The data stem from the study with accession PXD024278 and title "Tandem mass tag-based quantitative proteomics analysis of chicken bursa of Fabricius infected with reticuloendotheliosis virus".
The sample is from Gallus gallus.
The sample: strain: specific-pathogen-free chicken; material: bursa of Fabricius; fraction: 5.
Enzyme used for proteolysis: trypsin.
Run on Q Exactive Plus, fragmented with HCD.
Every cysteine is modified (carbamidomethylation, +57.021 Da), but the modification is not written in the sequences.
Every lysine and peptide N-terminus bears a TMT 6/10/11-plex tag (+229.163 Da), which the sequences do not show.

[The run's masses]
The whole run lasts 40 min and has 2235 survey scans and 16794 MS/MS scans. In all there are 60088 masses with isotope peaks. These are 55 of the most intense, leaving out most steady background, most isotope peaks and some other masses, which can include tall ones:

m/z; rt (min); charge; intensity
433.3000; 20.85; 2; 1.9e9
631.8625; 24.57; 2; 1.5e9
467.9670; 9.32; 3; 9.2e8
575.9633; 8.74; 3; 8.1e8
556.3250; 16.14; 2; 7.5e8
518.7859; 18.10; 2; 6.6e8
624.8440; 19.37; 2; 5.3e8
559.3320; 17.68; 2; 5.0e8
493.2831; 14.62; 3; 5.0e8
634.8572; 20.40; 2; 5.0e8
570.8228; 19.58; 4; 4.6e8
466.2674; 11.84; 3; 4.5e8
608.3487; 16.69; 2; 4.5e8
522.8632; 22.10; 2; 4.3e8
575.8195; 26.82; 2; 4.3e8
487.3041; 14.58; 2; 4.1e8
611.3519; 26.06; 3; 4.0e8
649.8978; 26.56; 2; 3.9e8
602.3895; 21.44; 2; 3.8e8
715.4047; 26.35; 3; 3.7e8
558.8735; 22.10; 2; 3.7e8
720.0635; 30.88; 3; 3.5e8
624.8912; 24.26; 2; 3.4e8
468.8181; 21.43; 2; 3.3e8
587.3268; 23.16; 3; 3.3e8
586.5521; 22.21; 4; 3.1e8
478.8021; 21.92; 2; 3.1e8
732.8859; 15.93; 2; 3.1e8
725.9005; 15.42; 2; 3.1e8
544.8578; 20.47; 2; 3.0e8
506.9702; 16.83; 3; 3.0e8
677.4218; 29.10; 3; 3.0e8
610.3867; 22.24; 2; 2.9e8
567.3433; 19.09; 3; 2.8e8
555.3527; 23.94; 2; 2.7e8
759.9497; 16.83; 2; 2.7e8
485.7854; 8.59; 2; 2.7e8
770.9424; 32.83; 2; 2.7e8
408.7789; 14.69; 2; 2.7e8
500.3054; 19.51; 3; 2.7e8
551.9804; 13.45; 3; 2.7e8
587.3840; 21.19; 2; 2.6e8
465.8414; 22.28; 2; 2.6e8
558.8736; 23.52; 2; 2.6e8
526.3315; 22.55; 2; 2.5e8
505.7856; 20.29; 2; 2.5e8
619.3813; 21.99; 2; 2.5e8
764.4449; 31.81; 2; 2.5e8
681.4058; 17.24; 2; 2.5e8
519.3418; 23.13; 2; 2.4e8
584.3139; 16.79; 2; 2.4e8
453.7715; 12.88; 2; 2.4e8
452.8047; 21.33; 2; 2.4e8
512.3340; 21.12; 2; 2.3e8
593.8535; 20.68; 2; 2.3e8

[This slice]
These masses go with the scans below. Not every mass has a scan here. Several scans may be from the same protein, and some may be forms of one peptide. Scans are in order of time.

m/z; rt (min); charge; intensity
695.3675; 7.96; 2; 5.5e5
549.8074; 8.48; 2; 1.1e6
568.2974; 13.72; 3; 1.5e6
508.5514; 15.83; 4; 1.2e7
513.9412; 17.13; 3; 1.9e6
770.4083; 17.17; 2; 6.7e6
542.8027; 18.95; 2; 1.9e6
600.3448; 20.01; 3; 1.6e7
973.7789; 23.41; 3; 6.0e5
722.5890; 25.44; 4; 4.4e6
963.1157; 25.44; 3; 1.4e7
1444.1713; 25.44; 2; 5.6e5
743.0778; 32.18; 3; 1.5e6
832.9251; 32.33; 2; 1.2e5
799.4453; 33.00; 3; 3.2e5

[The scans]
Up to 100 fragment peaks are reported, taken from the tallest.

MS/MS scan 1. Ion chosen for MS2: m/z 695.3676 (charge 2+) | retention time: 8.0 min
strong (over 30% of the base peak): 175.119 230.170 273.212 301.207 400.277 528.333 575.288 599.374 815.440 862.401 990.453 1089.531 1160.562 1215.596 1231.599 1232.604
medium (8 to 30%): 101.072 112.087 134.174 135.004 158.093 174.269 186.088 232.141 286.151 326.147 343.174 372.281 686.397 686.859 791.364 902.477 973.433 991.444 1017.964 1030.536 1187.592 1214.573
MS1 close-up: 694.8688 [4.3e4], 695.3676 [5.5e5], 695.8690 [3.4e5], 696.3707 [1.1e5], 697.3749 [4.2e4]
Proposed peptide: AVQASESQGQR
Confidence: 99%
Source protein: Calpain 7 (CAPN7, A0A8V0Z0N6)
Explained peaks: immonium Q = 101.072 | immonium R-NH3 = 112.087 | y1-NH3 = 158.093 | y1 = 175.119 | int. QG = 186.088 | intact tag = 230.170 | a1 = 273.212 | y2-NH3 = 286.151 | b1 = 301.207 | y3-NH3 = 343.174 | a2 = 372.281 | b2 = 400.277 | b3 = 528.333 | y5 = 575.288 | b4 = 599.374 | b5 = 686.397 | p-NH3++ = 686.859 | y7 = 791.364 | b6 = 815.440 | y8 = 862.401 | b7 = 902.477 | y9-NH3 = 973.433 | y9 = 990.453 | b8 = 1030.536 | y10 = 1089.531 | b10 = 1215.596

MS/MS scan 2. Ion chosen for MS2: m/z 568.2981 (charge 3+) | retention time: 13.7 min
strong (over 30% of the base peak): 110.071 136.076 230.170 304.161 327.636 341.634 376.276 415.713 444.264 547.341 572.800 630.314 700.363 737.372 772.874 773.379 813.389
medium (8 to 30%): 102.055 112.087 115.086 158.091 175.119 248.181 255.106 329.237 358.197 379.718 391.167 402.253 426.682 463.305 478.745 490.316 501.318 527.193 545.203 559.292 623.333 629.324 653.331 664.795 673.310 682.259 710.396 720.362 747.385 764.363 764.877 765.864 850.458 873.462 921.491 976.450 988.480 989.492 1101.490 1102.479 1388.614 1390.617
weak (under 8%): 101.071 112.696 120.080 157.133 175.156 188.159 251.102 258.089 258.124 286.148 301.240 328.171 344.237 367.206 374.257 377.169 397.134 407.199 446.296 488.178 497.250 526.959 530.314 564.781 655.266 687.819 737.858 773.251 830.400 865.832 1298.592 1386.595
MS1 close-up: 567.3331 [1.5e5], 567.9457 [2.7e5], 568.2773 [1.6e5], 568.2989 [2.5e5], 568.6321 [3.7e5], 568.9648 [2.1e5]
Proposed peptide: VDDRDYYGNK
Confidence: 99%
Source protein: DNA-directed RNA polymerase subunit beta (POLR3B, A0A3Q2UB09)
Explained peaks: immonium R-NH3 = 112.087 | immonium Y = 136.076 | intact tag = 230.170 | a1 = 301.240 | b1 = 329.237 | b4++ = 358.197 | y1 = 376.276 | b5-NH3++ = 407.199 | b5++ = 415.713 | b2 = 444.264 | y2 = 490.316 | b6++ = 497.250 | y3-NH3 = 530.314 | y3 = 547.341 | b3 = 559.292 | y7++ = 572.800 | y8++ = 630.314 | y9++ = 687.819 | y4 = 710.396 | b5-NH3 = 813.389 | y5 = 873.462 | b6-NH3 = 976.450 | y6 = 988.480 | y6 iso1 = 989.492

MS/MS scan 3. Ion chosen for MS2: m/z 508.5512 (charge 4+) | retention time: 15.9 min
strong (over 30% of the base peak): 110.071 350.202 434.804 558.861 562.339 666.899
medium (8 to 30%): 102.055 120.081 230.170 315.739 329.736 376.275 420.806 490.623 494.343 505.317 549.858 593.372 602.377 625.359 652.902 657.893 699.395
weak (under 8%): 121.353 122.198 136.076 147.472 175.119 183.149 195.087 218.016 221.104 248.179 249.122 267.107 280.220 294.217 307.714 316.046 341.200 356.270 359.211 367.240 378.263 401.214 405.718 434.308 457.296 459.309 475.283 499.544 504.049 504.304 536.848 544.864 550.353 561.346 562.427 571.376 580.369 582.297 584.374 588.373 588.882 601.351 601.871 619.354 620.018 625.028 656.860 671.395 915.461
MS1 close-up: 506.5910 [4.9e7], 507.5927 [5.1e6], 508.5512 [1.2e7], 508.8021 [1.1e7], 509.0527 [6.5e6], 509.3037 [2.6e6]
Proposed peptide: KAPIFTSEHGEK
Confidence: 99%
Source protein: Cytoplasmic protein (NCK1, F1P4Q4)
Explained peaks: immonium E = 102.055 | immonium H = 110.071 | immonium F = 120.081 | int. HG = 195.087 | intact tag = 230.170 | int. FT = 249.122 | int. EH = 267.107 | b1++ = 294.217 | b2++ = 329.736 | y4-H2O++ = 341.200 | y4++ = 350.202 | y1 = 376.275 | b3++ = 378.263 | y5-H2O++ = 405.718 | b4++ = 434.804 | b9+++ = 490.623 | p-H2O++++ = 504.049 | p-H2O++++ iso1 = 504.304 | y2 = 505.317 | b6-H2O++ = 549.858 | b6-NH3++ = 550.353 | b6++ = 558.861 | y3 = 562.339 | y8++ = 582.297 | b7-H2O++ = 593.372 | b7++ = 602.377 | b8-H2O++ = 657.893 | b8++ = 666.899 | y4 = 699.395

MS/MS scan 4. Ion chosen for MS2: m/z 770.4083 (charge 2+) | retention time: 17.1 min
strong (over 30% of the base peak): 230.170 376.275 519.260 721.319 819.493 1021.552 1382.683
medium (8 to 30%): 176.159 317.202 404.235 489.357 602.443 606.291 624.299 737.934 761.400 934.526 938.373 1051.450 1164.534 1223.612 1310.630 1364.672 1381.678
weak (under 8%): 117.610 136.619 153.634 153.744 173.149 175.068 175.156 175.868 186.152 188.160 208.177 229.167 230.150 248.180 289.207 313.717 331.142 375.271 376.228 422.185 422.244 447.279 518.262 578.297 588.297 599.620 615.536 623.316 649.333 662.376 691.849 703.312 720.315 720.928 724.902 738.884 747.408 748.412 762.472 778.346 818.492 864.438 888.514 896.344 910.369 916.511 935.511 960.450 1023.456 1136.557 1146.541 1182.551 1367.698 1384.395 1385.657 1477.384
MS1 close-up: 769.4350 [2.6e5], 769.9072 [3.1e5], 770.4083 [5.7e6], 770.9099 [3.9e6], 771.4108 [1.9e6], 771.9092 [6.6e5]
Proposed peptide: SSDSN[Deamidated]GCLIK
Confidence: 99%
Source protein: V-set and immunoglobulin domain containing 10 like (VSIG10L, A0A8V0YY45)
Explained peaks: intact tag = 230.170 | a1 = 289.207 | b1 = 317.202 | int. GCL = 331.142 | y1 = 376.275 | b2 = 404.235 | y2 = 489.357 | b3 = 519.260 | a4 = 578.297 | y3 = 602.443 | b4 = 606.291 | b5-H2O = 703.312 | b5 = 721.319 | p-H2O++ = 761.400 | y4 = 762.472 | b6 = 778.346 | y5 = 819.493 | y6 = 934.526 | b7 = 938.373 | y7 = 1021.552 | a8 = 1023.456 | b8 = 1051.450 | b9-H2O = 1146.541 | b9 = 1164.534 | y9 = 1223.612

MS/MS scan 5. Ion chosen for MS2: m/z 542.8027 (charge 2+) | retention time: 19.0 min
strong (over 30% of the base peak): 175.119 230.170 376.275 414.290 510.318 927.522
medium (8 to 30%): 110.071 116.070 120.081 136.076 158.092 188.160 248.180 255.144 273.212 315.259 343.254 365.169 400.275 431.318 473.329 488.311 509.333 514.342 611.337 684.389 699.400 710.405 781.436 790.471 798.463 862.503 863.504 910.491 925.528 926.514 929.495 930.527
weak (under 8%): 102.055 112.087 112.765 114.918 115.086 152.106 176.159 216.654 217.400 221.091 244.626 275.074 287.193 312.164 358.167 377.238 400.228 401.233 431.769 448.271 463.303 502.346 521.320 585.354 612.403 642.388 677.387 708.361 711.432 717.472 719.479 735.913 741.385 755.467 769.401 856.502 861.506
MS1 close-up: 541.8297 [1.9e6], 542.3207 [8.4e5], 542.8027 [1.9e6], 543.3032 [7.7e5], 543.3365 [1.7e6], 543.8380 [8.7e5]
Proposed peptide: FAYVAER
Confidence: 95%
Source protein: Cytoplasmic protein (NCK1, F1P4Q4)
Explained peaks: immonium E = 102.055 | immonium R-NH3 = 112.087 | immonium F = 120.081 | immonium Y = 136.076 | y1-NH3 = 158.092 | y1 = 175.119 | intact tag = 230.170 | y3-NH3 = 358.167 | b1 = 377.238 | b2 = 448.271 | b3 = 611.337 | y6 = 708.361 | b4 = 710.405 | b5 = 781.436 | b6 = 910.491

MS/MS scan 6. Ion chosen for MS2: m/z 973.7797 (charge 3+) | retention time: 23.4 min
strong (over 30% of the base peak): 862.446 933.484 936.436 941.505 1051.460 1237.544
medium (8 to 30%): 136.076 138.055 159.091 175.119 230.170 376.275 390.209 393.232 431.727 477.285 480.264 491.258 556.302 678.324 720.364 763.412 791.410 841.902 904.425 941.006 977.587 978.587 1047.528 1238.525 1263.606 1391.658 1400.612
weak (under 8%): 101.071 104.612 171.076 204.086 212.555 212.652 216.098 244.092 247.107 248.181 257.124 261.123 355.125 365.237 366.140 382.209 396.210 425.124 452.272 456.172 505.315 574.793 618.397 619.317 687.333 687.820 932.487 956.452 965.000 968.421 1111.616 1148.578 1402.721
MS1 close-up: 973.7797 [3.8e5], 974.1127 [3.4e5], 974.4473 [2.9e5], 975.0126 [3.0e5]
Proposed peptide: TEW[Dioxidation]IAANTDQQYWDSETQTSQR
Confidence: 85%
Source protein: MHC class I antigen (Q52PF5)
Explained peaks: immonium Q = 101.071 | immonium Y = 136.076 | immonium W = 159.091 | y1 = 175.119 | int. NT = 216.098 | intact tag = 230.170 | int. DQ = 244.092 | int. QQ = 257.124 | y3 = 390.209 | y4 = 491.258 | y5 = 619.317 | b3 = 678.324 | y6 = 720.364 | b4 = 791.410 | b5 = 862.446 | b6 = 933.484 | y8 = 936.436 | b7 = 1047.528 | y9 = 1051.460 | b8 = 1148.578 | y10 = 1237.544 | b9 = 1263.606 | b10 = 1391.658 | y11 = 1400.612

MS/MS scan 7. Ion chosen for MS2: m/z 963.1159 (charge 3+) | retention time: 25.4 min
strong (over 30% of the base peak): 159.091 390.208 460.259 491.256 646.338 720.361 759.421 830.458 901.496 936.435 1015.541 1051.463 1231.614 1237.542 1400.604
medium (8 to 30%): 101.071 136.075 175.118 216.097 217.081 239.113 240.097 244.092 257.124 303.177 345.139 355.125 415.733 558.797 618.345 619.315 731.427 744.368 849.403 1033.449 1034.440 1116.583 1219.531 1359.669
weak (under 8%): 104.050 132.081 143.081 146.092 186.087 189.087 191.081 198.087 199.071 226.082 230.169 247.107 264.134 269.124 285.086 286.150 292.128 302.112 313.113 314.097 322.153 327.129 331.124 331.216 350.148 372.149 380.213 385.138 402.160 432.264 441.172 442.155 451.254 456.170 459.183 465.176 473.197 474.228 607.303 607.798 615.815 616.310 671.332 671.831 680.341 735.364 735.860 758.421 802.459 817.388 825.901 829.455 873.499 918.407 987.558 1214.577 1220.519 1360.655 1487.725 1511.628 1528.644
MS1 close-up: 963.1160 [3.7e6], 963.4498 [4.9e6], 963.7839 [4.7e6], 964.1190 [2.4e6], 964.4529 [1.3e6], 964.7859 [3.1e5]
Against scan 6, this peptide measures about 31.99 Da lighter. The peaks in common include scan 6's y3, y4, y5, y6, y8, y9, y10 and y11. Shifted by that mass: that scan's b3 to 646.338, b4 to 759.421, b5 to 830.458, b6 to 901.496, b7 to 1015.541.
Proposed peptide: TEWIAANTDQQYWDSETQTSQR
Confidence: 99%
Source protein: MHC class I antigen (Q52PF5)
Explained peaks: immonium Q = 101.071 | immonium Y = 136.075 | int. AA = 143.081 | immonium W = 159.091 | y1 = 175.118 | int. AN = 186.087 | int. TS = 189.087 | int. NT-H2O = 198.087 | int. TD-H2O = 199.071 | int. NT = 216.097 | int. TD = 217.081 | intact tag = 230.169 | int. DQ = 244.092 | int. QQ = 257.124 | int. QY-CO = 264.134 | y2-NH3 = 286.150 | int. QY = 292.128 | int. WD = 302.112 | y2 = 303.177 | int. NTD-H2O = 313.113 | int. YW-CO = 322.153 | int. TDQ-H2O = 327.129 | int. NTD = 331.124 | b1 = 331.216 | int. TDQ = 345.139 | int. YW = 350.148 | int. DQQ = 372.149 | y3 = 390.208 | int. ANTD = 402.160 | a2 = 432.264 | int. NTDQ = 459.183 | b2 = 460.259 | int. YWD = 465.176 | int. TDQQ = 473.197 | y4-NH3 = 474.228 | y4 = 491.256 | a3 = 618.345 | y5 = 619.315 | b3 = 646.338 | y6 = 720.361 | a4 = 731.427 | b4 = 759.421 | a5 = 802.459 | b5 = 830.458 | y7 = 849.403 | a6 = 873.499 | b6 = 901.496 | y8 = 936.435 | b7 = 1015.541 | y9-H2O = 1033.449 | y9-NH3 = 1034.440 | y9 = 1051.463 | b8 = 1116.583 | b9-NH3 = 1214.577 | y10-H2O = 1219.531 | y10-NH3 = 1220.519 | b9 = 1231.614 | y10 = 1237.542 | b10 = 1359.669 | y11 = 1400.604 | b11 = 1487.725 | y12-NH3 = 1511.628

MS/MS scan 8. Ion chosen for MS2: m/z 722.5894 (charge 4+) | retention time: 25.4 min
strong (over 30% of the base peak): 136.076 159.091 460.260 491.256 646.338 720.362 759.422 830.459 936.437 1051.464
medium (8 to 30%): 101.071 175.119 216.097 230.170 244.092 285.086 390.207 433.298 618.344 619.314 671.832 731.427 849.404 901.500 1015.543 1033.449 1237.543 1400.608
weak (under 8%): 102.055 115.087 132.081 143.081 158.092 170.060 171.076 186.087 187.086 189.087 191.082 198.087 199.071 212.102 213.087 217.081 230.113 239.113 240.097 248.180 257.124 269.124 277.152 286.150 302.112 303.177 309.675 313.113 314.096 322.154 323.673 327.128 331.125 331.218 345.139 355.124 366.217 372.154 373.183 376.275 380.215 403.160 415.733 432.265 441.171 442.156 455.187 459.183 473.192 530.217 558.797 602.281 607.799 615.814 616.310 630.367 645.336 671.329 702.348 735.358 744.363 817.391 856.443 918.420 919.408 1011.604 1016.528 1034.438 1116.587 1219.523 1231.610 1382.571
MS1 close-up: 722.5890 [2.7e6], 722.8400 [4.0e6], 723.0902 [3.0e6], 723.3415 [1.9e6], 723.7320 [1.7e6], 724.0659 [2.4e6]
Same neutral mass as scan 7, in a different charge state and at about the same time. Recurring here: that scan's y4, y5, y6, y7, y8, y9, y10 and y11.
Proposed peptide: TEWIAANTDQQYWDSETQTSQR
Confidence: 99%
Source protein: MHC class I antigen (Q52PF5)
Explained peaks: immonium Q = 101.071 | immonium E = 102.055 | int. AA-CO = 115.087 | immonium Y = 136.076 | int. AA = 143.081 | y1-NH3 = 158.092 | immonium W = 159.091 | int. TS-H2O = 171.076 | y1 = 175.119 | int. AN = 186.087 | int. TS = 189.087 | int. NT-H2O = 198.087 | int. TD-H2O = 199.071 | int. TQ-H2O = 212.102 | int. NT = 216.097 | int. TD = 217.081 | int. TQ = 230.113 | intact tag = 230.170 | int. DQ = 244.092 | int. QQ = 257.124 | y2-NH3 = 286.150 | int. WD = 302.112 | y2 = 303.177 | int. NTD-H2O = 313.113 | int. TDQ-H2O = 327.128 | int. NTD = 331.125 | b1 = 331.218 | int. TDQ = 345.139 | int. DQQ = 372.154 | y3-NH3 = 373.183 | y3 = 390.207 | a2 = 432.265 | int. NTDQ = 459.183 | b2 = 460.260 | y4 = 491.256 | a3 = 618.344 | y5 = 619.314 | b3 = 646.338 | y6-H2O = 702.348 | y6 = 720.362 | a4 = 731.427 | b4 = 759.422 | b5 = 830.459 | y7 = 849.404 | b6 = 901.500 | y8-H2O = 918.420 | y8-NH3 = 919.408 | y8 = 936.437 | b7 = 1015.543 | y9-H2O = 1033.449 | y9-NH3 = 1034.438 | y9 = 1051.464 | b8 = 1116.587 | y10-H2O = 1219.523 | b9 = 1231.610 | y10 = 1237.543 | y11 = 1400.608

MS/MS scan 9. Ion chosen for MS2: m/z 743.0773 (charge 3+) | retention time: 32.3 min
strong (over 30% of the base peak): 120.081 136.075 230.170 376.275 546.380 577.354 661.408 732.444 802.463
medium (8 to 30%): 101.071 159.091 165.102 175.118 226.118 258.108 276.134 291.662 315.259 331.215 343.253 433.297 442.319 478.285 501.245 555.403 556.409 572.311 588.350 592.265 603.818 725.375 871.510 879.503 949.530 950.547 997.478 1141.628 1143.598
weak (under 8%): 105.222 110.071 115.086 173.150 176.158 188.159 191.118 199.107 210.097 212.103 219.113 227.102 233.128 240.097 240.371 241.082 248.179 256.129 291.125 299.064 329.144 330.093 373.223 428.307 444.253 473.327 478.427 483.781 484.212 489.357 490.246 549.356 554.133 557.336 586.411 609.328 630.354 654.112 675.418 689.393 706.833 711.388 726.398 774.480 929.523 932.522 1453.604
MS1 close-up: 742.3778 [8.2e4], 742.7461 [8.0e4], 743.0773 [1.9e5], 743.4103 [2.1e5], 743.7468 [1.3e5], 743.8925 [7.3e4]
Proposed peptide: TFVPQFQEAAFAN[Deamidated]GKL
Confidence: 99%
Source protein: BRISC and BRCA1-A complex member 2 (BABAM2, Q5ZML0)
Explained peaks: immonium Q = 101.071 | immonium F = 120.081 | intact tag = 230.170 | int. QEA = 329.144 | b1 = 331.215 | b2 = 478.285 | y2 = 489.357 | int. PQFQ = 501.245 | y3 = 546.380 | a3 = 549.356 | b3 = 577.354 | y4 = 661.408 | y5 = 732.444 | b5 = 802.463 | y6 = 879.503 | b6 = 949.530 | y7 = 950.547

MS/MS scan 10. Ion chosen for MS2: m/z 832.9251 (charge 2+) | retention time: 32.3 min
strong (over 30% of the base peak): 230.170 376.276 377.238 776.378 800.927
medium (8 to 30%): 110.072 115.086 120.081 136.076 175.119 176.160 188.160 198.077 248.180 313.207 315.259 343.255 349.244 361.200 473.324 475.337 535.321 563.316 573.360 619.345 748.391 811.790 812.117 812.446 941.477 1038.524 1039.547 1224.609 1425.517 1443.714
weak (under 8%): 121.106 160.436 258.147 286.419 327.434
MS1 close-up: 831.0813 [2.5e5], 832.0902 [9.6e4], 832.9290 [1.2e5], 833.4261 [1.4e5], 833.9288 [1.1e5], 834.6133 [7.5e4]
Proposed peptide: no reliable match

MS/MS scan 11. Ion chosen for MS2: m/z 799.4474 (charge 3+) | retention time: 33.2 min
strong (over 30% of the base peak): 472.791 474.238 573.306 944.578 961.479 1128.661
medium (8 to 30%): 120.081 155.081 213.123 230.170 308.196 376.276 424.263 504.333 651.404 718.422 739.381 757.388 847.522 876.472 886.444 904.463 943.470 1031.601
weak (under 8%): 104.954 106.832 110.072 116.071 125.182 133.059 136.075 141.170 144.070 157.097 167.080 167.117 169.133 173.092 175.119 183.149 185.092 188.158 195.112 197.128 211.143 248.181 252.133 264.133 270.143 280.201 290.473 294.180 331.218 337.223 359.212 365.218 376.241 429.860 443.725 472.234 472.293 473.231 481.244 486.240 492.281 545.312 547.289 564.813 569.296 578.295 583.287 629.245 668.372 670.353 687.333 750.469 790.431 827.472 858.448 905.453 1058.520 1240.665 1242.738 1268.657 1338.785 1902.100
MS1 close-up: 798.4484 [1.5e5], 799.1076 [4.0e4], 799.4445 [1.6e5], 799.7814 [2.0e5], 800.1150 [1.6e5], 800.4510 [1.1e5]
Proposed peptide: EDVPSFGPPLPSPPVFQK
Confidence: 99%
Source protein: Rap1 GTPase-activating protein 2 (RAP1GAP2, Q5ZMV8)
Explained peaks: immonium F = 120.081 | int. GP = 155.081 | int. PS-CO = 157.097 | int. PS-H2O = 167.080 | int. PP-CO = 167.117 | int. VP-CO = 169.133 | int. PL-CO = 183.149 | int. PS = 185.092 | int. PP = 195.112 | int. VP = 197.128 | int. PL = 211.143 | intact tag = 230.170 | int. GPP = 252.133 | int. PPV = 294.180 | int. PPL = 308.196 | a1 = 331.218 | b1 = 359.212 | int. GPPL = 365.218 | y1 = 376.276 | y5++ = 424.263 | y6++ = 472.791 | b2 = 474.238 | int. PPLPS = 492.281 | y2 = 504.333 | a3 = 545.312 | b3 = 573.306 | int. PSFGPP = 583.287 | y3 = 651.404 | b4 = 670.353 | y11++ = 718.422 | b5-H2O = 739.381 | y4 = 750.469 | b5 = 757.388 | y5 = 847.522 | b6-H2O = 886.444 | b6 = 904.463 | b7-H2O = 943.470 | y6 = 944.578 | b7 = 961.479 | y7 = 1031.601 | b8 = 1058.520 | y8 = 1128.661 | b10 = 1268.657 | y10 = 1338.785

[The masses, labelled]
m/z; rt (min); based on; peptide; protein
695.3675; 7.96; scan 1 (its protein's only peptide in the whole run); AVQASESQGQR; CAPN7 (rests on one peptide)
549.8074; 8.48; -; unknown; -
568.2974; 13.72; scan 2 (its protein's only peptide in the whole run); VDDRDYYGNK; POLR3B (rests on one peptide)
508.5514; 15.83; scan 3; KAPIFTSEHGEK; NCK1
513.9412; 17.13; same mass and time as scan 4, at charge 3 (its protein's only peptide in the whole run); SSDSN[Deamidated]GCLIK; VSIG10L (rests on one peptide)
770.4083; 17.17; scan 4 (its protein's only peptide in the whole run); SSDSN[Deamidated]GCLIK; VSIG10L (rests on one peptide)
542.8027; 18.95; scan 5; FAYVAER; NCK1
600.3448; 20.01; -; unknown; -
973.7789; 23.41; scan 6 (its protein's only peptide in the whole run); TEW[Dioxidation]IAANTDQQYWDSETQTSQR; MHC class I antigen (Q52PF5) (rests on one peptide)
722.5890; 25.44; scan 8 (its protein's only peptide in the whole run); TEWIAANTDQQYWDSETQTSQR; MHC class I antigen (Q52PF5) (rests on one peptide)
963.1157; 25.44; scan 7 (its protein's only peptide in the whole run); TEWIAANTDQQYWDSETQTSQR; MHC class I antigen (Q52PF5) (rests on one peptide)
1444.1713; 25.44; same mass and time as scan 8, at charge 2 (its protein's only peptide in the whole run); TEWIAANTDQQYWDSETQTSQR; MHC class I antigen (Q52PF5) (rests on one peptide)
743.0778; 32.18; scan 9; TFVPQFQEAAFAN[Deamidated]GKL; BABAM2
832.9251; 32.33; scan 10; unknown; -
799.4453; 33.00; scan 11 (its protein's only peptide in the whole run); EDVPSFGPPLPSPPVFQK; RAP1GAP2 (rests on one peptide)

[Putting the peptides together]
- Scans 3 and 5: 2 peptides of Cytoplasmic protein (NCK1, F1P4Q4). These scans cover residues 120-126 and 361-372 of its 380 residues.